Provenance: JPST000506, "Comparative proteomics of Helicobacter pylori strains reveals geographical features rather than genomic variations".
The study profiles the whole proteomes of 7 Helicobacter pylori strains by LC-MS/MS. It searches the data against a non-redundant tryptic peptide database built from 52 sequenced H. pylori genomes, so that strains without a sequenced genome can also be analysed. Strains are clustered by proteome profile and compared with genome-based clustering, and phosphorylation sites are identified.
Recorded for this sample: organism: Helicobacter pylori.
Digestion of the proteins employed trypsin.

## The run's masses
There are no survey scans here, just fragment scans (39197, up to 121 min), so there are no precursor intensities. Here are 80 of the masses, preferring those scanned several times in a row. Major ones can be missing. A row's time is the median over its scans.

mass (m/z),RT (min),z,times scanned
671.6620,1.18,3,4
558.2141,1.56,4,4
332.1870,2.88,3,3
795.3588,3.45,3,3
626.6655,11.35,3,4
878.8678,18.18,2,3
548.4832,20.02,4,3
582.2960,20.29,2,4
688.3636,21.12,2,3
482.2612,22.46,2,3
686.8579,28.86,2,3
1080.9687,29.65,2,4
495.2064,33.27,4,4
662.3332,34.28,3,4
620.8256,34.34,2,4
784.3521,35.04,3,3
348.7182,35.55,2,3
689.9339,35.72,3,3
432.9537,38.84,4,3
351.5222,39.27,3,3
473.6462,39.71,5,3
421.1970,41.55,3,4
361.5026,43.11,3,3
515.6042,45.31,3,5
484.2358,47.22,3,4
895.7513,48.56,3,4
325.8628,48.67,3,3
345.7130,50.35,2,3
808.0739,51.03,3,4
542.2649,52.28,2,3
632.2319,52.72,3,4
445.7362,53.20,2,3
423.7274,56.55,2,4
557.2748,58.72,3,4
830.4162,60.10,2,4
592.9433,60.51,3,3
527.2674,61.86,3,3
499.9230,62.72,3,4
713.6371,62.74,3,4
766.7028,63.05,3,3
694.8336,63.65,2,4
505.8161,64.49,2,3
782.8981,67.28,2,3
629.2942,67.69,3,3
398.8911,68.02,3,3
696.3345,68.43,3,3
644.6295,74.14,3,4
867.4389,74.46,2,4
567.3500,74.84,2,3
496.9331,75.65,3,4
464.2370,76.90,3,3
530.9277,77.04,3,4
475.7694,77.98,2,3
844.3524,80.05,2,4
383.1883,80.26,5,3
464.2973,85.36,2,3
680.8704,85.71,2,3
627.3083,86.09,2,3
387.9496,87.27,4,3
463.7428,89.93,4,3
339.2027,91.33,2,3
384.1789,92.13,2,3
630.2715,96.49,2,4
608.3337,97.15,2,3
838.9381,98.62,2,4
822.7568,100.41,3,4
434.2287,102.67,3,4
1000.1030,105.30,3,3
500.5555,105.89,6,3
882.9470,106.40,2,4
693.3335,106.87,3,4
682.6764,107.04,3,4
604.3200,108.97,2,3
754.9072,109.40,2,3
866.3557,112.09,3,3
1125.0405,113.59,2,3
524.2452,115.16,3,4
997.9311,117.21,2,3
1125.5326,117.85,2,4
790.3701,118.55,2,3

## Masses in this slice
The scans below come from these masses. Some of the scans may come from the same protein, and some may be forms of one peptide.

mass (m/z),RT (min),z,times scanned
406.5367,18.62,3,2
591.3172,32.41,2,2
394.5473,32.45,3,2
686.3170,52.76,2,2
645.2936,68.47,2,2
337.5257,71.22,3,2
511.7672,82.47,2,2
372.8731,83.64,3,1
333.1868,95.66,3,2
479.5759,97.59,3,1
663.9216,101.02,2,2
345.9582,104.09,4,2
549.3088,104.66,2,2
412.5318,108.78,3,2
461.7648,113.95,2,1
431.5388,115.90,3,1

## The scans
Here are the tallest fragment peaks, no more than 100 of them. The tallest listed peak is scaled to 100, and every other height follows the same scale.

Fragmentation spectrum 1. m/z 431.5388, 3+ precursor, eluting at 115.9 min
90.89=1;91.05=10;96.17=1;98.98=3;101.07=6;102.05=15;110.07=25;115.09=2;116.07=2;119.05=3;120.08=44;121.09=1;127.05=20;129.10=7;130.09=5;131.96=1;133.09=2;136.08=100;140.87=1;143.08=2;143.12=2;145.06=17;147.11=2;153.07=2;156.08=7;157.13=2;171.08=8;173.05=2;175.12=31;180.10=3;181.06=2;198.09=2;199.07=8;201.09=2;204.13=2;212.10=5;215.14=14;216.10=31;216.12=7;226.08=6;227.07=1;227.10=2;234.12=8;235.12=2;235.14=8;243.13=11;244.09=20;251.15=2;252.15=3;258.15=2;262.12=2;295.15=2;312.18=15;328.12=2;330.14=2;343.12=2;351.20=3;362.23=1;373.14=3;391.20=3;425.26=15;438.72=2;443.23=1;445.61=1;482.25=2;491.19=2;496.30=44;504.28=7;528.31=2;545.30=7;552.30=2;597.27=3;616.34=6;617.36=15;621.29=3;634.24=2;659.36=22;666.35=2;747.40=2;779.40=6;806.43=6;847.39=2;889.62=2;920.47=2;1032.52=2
Fragment assignments: 175.12 y1 | 312.18 y2 | 425.26 y3 | 496.30 y4 | 659.36 y5 | 806.43 y6 | 920.47 y7 | 173.05 b1 | 244.09 b2 | 373.14 b3 | 634.24 b5 | 295.15 y2-NH3 | 226.08 b2-H2O | 145.06 a1 | 216.10 a2 | 201.09 internal AE | 234.12 internal NF-CO | 251.15 internal IH | 262.12 internal NF | 102.05 imm(E) | 110.07 imm(H) | 120.08 imm(F) | 136.08 imm(Y)
Sequence: [+57.0215]-DAENFYAIHR, fair; or D[+57.0215]AENFYAIHR, speculative
Same sequence; the site is what is uncertain.

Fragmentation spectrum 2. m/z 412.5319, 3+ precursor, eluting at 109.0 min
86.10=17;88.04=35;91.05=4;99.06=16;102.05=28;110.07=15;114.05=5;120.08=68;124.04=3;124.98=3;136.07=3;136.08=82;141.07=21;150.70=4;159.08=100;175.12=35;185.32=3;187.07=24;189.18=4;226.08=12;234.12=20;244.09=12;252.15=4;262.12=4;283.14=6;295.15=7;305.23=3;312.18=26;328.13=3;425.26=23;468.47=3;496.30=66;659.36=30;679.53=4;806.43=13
Fragment assignments: 175.12 y1 | 312.18 y2 | 425.26 y3 | 496.30 y4 | 659.36 y5 | 806.43 y6 | 187.07 b2 | 295.15 y2-NH3 | 88.04 a1 | 159.08 a2 | 226.08 internal EN-H2O | 234.12 internal NF-CO | 244.09 internal EN | 262.12 internal NF | 86.10 imm(L/I) | 102.05 imm(E) | 110.07 imm(H) | 120.08 imm(F) | 136.08 imm(Y)
Sequence: DAENFYAIHR, firm

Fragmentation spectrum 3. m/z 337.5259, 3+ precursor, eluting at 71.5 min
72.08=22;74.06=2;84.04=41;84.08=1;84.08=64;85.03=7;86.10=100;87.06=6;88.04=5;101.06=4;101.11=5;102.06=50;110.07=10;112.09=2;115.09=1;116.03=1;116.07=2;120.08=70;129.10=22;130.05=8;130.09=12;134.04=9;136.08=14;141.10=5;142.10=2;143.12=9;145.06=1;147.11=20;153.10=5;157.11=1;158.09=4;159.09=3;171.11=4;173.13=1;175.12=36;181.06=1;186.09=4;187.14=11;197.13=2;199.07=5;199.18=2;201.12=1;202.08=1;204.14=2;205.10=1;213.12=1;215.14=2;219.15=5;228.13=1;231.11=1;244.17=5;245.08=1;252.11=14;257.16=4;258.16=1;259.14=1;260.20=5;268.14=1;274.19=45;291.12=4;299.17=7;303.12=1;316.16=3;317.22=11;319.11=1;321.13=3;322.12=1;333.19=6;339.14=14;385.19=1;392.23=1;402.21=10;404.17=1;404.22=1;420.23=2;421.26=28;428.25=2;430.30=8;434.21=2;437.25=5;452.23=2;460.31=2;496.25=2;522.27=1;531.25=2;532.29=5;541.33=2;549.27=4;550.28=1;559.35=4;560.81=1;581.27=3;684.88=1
Fragment assignments: 147.11 y1 | 74.06 y1^2 | 260.20 y2 | 317.22 y3 | 430.30 y4 | 559.35 y5 | 437.25 y8^2 | 252.11 b2 | 339.14 b3 | 452.23 b4 | 581.27 b5 | 129.10 y1-H2O | 130.09 y1-NH3 | 541.33 y5-H2O | 428.25 y8-H2O^2 | 321.13 b3-H2O | 322.12 b3-NH3 | 434.21 b4-H2O | 84.04 imm(E-H2O) | 84.08 imm(K-NH3) | 86.10 imm(L/I) | 87.06 imm(N) | 101.11 imm(K) | 102.06 imm(E) | 110.07 imm(H)
Sequence: HNSLELGIK, firm

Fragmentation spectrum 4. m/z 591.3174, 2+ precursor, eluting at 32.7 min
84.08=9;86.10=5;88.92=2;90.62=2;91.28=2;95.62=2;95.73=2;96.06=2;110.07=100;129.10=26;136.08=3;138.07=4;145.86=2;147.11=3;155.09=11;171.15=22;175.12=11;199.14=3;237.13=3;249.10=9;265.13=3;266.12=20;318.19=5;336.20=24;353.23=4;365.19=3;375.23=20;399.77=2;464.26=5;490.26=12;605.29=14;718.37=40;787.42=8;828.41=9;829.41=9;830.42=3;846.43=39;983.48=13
Fragment assignments: 175.12 y1 | 375.23 y3 | 490.26 y4 | 605.29 y5 | 718.37 y6 | 846.43 y7 | 983.48 y8 | 199.14 b2 | 336.20 b3 | 464.26 b4 | 828.41 y7-H2O | 829.41 y7-NH3 | 318.19 b3-H2O | 171.15 a2 | 237.13 internal VH | 266.12 internal HQ | 365.19 internal VHQ | 86.10 imm(L/I) | 110.07 imm(H)
Sequence: VVHQLDDVTR, firm

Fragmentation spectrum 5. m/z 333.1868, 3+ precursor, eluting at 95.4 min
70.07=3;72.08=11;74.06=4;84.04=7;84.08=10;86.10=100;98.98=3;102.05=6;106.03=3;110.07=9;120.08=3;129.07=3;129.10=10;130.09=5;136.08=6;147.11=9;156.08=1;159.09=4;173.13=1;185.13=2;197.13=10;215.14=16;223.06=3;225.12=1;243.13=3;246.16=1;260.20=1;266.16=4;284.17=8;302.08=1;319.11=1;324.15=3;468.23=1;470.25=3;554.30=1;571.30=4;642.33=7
Fragment assignments: 147.11 y1 | 74.06 y1^2 | 284.17 y2 | 470.25 y3 | 571.30 y4 | 642.33 y5 | 243.13 b2 | 129.10 y1-H2O | 130.09 y1-NH3 | 266.16 y2-H2O | 225.12 b2-H2O | 215.14 a2 | 185.13 internal IA | 324.15 internal WH | 84.04 imm(E-H2O) | 84.08 imm(K-NH3) | 86.10 imm(L/I) | 102.05 imm(E) | 110.07 imm(H) | 159.09 imm(W)
Sequence: IEIATWHK, firm

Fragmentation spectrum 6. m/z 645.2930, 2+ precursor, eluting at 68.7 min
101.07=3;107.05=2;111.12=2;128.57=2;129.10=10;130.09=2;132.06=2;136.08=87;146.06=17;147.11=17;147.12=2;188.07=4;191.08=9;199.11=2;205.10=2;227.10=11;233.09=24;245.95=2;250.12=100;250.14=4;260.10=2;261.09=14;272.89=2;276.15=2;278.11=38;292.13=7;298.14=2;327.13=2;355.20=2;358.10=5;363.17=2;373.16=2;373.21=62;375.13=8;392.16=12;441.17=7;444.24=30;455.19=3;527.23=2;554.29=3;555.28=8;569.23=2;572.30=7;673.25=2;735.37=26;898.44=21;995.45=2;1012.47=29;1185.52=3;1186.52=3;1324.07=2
Fragment assignments: 147.11 y1 | 276.15 y2 | 373.21 y3 | 444.24 y4 | 572.30 y5 | 735.37 y6 | 898.44 y7 | 1012.47 y8 | 278.11 b2 | 392.16 b3 | 129.10 y1-H2O | 130.09 y1-NH3 | 355.20 y3-H2O | 554.29 y5-H2O | 555.28 y5-NH3 | 995.45 y8-NH3 | 260.10 b2-H2O | 261.09 b2-NH3 | 375.13 b3-NH3 | 250.12 a2 | 199.11 internal PE-CO | 227.10 internal PE | 292.13 internal YQ | 298.14 internal APE | 327.13 internal YY | 363.17 internal YQA | 441.17 internal YNY | 455.19 internal YYQ | 569.23 internal NYYQ | 101.07 imm(Q) | 136.08 imm(Y)
Sequence: NYNYYQAPEK, firm

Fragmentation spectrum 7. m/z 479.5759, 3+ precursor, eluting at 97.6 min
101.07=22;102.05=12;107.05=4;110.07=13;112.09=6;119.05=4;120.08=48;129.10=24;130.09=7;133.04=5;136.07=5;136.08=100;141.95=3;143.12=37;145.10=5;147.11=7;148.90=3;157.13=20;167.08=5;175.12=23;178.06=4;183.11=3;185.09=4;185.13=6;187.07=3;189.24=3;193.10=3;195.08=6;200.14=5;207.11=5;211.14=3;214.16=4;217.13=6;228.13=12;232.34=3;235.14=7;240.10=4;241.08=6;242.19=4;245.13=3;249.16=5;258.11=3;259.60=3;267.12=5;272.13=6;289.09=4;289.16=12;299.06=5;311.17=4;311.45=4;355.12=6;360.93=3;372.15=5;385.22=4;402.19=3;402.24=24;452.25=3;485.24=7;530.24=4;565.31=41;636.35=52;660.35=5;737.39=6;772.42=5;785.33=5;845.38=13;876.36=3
Fragment assignments: 175.12 y1 | 289.16 y2 | 402.24 y3 | 565.31 y4 | 636.35 y5 | 737.39 y6 | 258.11 b2 | 372.15 b3 | 485.24 b4 | 272.13 y2-NH3 | 385.22 y3-NH3 | 240.10 b2-H2O | 241.08 b2-NH3 | 355.12 b3-NH3 | 101.07 a1 | 200.14 internal NL-CO | 228.13 internal NL | 102.05 imm(E) | 112.09 imm(R-NH3) | 136.08 imm(Y)
Sequence: QENLNTTAYINR, firm

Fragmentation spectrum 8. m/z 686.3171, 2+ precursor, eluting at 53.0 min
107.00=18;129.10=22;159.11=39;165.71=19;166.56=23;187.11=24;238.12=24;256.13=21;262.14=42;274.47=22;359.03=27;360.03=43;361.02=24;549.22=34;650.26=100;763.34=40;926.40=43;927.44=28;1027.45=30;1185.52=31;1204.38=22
Fragment assignments: 262.14 y2 | 549.22 y5 | 650.26 y6 | 763.34 y7 | 926.40 y8 | 1027.45 y9 | 1185.52 y11 | 187.11 b2 | 129.10 y1-H2O | 256.13 b3-H2O | 159.11 a2
Sequence: VSSATYITGDDDK, firm

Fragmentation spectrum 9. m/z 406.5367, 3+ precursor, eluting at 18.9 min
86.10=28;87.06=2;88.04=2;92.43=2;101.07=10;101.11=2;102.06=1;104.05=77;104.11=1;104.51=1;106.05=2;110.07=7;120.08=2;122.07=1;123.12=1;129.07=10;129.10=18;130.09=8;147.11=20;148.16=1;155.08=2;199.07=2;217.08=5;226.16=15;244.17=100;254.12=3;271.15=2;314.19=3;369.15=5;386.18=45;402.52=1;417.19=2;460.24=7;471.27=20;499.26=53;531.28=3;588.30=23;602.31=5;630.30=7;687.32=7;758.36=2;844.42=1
Fragment assignments: 147.11 y1 | 244.17 y2 | 460.24 y4 | 531.28 y5 | 588.30 y6 | 271.15 b2 | 386.18 b3 | 499.26 b4 | 630.30 b5 | 687.32 b6 | 758.36 b7 | 129.10 y1-H2O | 130.09 y1-NH3 | 226.16 y2-H2O | 254.12 b2-NH3 | 369.15 b3-NH3 | 87.06 a1 | 471.27 a4 | 602.31 a5 | 101.07 internal GA-CO | 129.07 internal GA | 199.07 internal TD-H2O | 217.08 internal TD | 86.10 imm(L/I) | 88.04 imm(D) | 101.11 imm(K) | 104.05 imm(M)
Sequence: NRDLMGATDPK, firm

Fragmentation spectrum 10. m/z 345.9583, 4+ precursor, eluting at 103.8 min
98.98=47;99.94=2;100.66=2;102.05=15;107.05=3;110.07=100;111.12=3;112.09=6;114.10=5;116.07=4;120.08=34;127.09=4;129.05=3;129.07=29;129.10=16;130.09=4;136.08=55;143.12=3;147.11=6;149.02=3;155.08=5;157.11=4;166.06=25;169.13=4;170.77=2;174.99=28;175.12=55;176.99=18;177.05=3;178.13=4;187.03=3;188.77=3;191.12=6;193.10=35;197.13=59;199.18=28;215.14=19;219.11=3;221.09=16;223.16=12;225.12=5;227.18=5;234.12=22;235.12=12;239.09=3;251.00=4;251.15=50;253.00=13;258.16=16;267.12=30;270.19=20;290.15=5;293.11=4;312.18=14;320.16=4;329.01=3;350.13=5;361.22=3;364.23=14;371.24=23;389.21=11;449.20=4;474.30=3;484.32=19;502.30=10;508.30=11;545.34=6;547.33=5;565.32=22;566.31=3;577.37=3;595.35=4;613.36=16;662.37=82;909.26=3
Fragment assignments: 175.12 y1 | 312.18 y2 | 508.30 y4 | 565.32 y5 | 662.37 y6 | 157.11 y1-H2O | 225.12 b2-H2O | 102.05 a1 | 215.14 a2 | 364.23 internal ILH | 110.07 imm(H) | 112.09 imm(R-NH3)
Sequence: EIIILHPGPVHR, good

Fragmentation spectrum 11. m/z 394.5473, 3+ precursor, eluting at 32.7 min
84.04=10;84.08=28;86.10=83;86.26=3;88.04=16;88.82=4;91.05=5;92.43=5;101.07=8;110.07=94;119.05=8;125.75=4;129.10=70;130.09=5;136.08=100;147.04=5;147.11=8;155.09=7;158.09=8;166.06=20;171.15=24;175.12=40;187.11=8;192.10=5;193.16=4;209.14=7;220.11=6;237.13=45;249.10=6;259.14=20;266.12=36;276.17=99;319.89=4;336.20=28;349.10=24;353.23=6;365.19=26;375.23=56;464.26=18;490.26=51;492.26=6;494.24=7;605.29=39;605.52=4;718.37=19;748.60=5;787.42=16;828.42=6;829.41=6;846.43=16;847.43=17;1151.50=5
Same neutral mass as scan 4, in a different charge state and at about the same time. Shared peaks include that scan's b3, b4, y1, y3, y4, y5, y6 and y7.
Fragment assignments: 175.12 y1 | 276.17 y2 | 375.23 y3 | 490.26 y4 | 605.29 y5 | 718.37 y6 | 846.43 y7 | 336.20 b3 | 464.26 b4 | 158.09 y1-NH3 | 259.14 y2-NH3 | 828.42 y7-H2O | 829.41 y7-NH3 | 171.15 a2 | 209.14 internal VH-CO | 237.13 internal VH | 266.12 internal HQ | 365.19 internal VHQ | 494.24 internal HQLD | 84.04 imm(Q-NH3) | 86.10 imm(L/I) | 88.04 imm(D) | 101.07 imm(Q) | 110.07 imm(H) | 847.43 y7 13C
Sequence: VVHQLDDVTR, good

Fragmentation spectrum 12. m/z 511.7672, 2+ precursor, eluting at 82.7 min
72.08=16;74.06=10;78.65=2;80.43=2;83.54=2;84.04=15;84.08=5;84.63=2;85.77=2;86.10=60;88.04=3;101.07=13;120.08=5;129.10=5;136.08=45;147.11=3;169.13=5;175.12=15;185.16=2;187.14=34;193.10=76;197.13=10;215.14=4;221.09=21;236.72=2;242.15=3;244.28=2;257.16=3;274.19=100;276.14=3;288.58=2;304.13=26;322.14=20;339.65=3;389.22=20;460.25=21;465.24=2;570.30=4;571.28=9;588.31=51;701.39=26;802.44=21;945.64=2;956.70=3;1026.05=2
Fragment assignments: 175.12 y1 | 274.19 y2 | 389.22 y3 | 460.25 y4 | 588.31 y5 | 701.39 y6 | 802.44 y7 | 221.09 b2 | 322.14 b3 | 257.16 y2-NH3 | 570.30 y5-H2O | 571.28 y5-NH3 | 304.13 b3-H2O | 193.10 a2 | 187.14 internal TL-CO | 197.13 internal TL-H2O | 215.14 internal TL | 72.08 imm(V) | 74.06 imm(T) | 84.04 imm(Q-NH3) | 86.10 imm(L/I) | 88.04 imm(D) | 101.07 imm(Q) | 136.08 imm(Y)
Sequence: GYTLQADVR, firm

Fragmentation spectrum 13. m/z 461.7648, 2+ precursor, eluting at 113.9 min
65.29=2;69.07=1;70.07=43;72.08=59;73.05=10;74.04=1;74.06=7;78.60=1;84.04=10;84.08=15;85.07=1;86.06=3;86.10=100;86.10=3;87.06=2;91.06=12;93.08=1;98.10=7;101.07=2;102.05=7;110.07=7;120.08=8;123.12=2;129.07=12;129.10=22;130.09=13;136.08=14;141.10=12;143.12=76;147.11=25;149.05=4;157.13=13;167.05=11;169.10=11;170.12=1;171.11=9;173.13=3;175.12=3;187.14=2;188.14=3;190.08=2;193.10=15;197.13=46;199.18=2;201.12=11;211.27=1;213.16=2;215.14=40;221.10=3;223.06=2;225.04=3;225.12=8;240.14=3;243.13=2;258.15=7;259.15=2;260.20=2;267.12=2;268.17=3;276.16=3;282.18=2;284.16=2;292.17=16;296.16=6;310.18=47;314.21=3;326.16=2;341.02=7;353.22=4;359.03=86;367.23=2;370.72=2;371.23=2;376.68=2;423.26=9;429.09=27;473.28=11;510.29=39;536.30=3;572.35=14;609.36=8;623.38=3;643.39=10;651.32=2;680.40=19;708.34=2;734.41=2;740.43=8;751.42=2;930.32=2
Fragment assignments: 147.11 y1 | 310.18 y2 | 423.26 y3 | 510.29 y4 | 609.36 y5 | 680.40 y6 | 243.13 b2 | 129.10 y1-H2O | 130.09 y1-NH3 | 292.17 y2-H2O | 225.12 b2-H2O | 296.16 b3-H2O | 102.05 a1 | 215.14 a2 | 240.14 internal AVS-H2O | 258.15 internal AVS | 371.23 internal IAVS | 72.08 imm(V) | 84.04 imm(E-H2O) | 84.08 imm(K-NH3) | 86.10 imm(L/I) | 136.08 imm(Y)
Sequence: EIAVSIYK, firm

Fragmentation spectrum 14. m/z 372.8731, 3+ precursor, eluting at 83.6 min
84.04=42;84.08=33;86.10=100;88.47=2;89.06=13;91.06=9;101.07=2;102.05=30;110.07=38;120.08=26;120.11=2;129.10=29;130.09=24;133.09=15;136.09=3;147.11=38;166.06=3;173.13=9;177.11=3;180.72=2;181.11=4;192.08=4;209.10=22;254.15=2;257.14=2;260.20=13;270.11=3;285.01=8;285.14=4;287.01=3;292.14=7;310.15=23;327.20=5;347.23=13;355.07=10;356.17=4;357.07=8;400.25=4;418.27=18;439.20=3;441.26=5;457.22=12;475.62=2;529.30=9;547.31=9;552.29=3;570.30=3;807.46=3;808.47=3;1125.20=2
Fragment assignments: 147.11 y1 | 260.20 y2 | 347.23 y3 | 418.27 y4 | 547.31 y5 | 807.46 y7 | 310.15 b3 | 457.22 b4 | 570.30 b5 | 129.10 y1-H2O | 130.09 y1-NH3 | 400.25 y4-H2O | 529.30 y5-H2O | 292.14 b3-H2O | 439.20 b4-H2O | 552.29 b5-H2O | 181.11 internal AH-CO | 209.10 internal AH | 257.14 internal HF-CO | 285.14 internal HF | 356.17 internal AHF | 84.04 imm(E-H2O) | 84.08 imm(K-NH3) | 86.10 imm(L/I) | 102.05 imm(E) | 110.07 imm(H) | 120.08 imm(F) | 808.47 y7 13C
Sequence: TAHFIEASLK, firm

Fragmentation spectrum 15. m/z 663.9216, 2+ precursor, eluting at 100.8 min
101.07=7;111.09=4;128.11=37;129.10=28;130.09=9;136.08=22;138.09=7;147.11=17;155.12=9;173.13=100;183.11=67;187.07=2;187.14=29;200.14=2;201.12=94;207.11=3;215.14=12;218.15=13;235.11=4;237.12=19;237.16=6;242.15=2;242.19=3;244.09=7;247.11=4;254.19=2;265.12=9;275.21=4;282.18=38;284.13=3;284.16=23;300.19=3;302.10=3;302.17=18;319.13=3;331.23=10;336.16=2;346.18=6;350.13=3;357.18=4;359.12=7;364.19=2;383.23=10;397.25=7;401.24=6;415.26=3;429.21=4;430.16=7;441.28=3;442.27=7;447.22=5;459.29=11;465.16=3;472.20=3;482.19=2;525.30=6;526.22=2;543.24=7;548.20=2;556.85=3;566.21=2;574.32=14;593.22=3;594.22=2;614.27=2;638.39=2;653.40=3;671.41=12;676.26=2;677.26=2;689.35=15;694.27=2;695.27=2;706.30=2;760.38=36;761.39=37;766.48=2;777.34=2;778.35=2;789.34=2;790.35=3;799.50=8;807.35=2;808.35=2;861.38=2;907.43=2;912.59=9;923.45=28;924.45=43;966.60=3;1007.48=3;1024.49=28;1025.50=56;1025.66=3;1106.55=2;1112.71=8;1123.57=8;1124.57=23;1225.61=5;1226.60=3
Fragment assignments: 147.11 y1 | 275.21 y2 | 671.41 y6 | 799.50 y7 | 912.59 y8 | 1112.71 y10 | 556.85 y10^2 | 215.14 b2 | 302.17 b3 | 415.26 b4 | 129.10 y1-H2O | 130.09 y1-NH3 | 653.40 y6-H2O | 284.16 b3-H2O | 397.25 b4-H2O | 187.14 a2
Sequence: TLSIIKPDALKK, good

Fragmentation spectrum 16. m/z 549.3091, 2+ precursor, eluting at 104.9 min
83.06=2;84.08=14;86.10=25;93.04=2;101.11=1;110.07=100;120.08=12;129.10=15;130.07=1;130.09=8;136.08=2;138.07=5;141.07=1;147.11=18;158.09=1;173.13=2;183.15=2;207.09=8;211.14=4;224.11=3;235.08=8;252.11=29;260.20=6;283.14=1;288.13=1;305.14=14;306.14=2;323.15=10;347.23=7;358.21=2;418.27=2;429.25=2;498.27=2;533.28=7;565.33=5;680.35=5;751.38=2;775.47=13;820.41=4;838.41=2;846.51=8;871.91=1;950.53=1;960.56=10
Fragment assignments: 147.11 y1 | 260.20 y2 | 347.23 y3 | 418.27 y4 | 565.33 y5 | 775.47 y7 | 846.51 y8 | 960.56 y9 | 252.11 b2 | 323.15 b3 | 533.28 b5 | 680.35 b6 | 751.38 b7 | 838.41 b8 | 129.10 y1-H2O | 130.09 y1-NH3 | 235.08 b2-NH3 | 305.14 b3-H2O | 820.41 b8-H2O | 224.11 a2 | 183.15 internal PI-CO | 211.14 internal PI | 283.14 internal NAP | 288.13 internal FAS-H2O | 306.14 internal FAS | 358.21 internal PIF | 429.25 internal APIF | 84.08 imm(K-NH3) | 86.10 imm(L/I) | 101.11 imm(K) | 110.07 imm(H) | 120.08 imm(F)
Sequence: HNAPIFASLK, firm

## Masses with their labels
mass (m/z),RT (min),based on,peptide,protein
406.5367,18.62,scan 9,NRDLMGATDPK,ndk
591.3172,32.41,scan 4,VVHQLDDVTR,Chemotaxis protein (A0AAE7PHN8)
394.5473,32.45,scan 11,VVHQLDDVTR,Chemotaxis protein (A0AAE7PHN8)
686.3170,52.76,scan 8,VSSATYITGDDDK,Chemotaxis protein (A0AAE7PHN8)
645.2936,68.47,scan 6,NYNYYQAPEK,Sodium:calcium antiporter (A0AB36S3F7)
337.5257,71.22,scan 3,HNSLELGIK,Outer membrane protein (A0A7K1NZJ8)
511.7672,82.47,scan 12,GYTLQADVR,Outer membrane protein (A0A7K1NZJ8)
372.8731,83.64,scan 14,TAHFIEASLK,Polyprenyl synthetase family protein (A0AAE7TS47)
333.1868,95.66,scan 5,IEIATWHK,DnaJ domain-containing protein (A0AAE7P6F6)
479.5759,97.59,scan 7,QENLNTTAYINR,Sodium:calcium antiporter (A0AB36S3F7)
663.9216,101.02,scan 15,TLSIIKPDALKK,ndk
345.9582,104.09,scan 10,EIIILHPGPVHR,pyrB
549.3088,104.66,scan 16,HNAPIFASLK,pyrB
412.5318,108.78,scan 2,DAENFYAIHR,ndk
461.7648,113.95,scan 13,EIAVSIYK,Cytosine-specific methyltransferase (A0A1Q9J9J9)
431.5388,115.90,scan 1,[+57.0215]-DAENFYAIHR (site uncertain),ndk

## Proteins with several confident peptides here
- Scans 1, 2, 9 and 15: 3 peptides of Nucleoside diphosphate kinase (ndk, P56075). These scans cover residues 5-16, 45-54 and 85-95 of its 137 residues.
- Scans 3 and 12: 2 peptides of Outer membrane protein (F7218_03110, A0A7K1NZJ8). These scans cover residues 203-211 and 227-235 of its 248 residues.
- Scans 4, 8 and 11: 2 peptides of Chemotaxis protein (HG562_00790, A0AAE7PHN8). These scans cover residues 73-82 and 209-221 of its 239 residues.
- Scans 6 and 7: 2 peptides of Sodium:calcium antiporter (BB468_04475, A0AB36S3F7). These scans cover residues 342-353 and 400-409 of its 522 residues.
- Scans 10 and 16: 2 peptides of Aspartate carbamoyltransferase (pyrB, A0ABD7CBD4). These scans cover residues 229-238 and 259-270 of its 307 residues.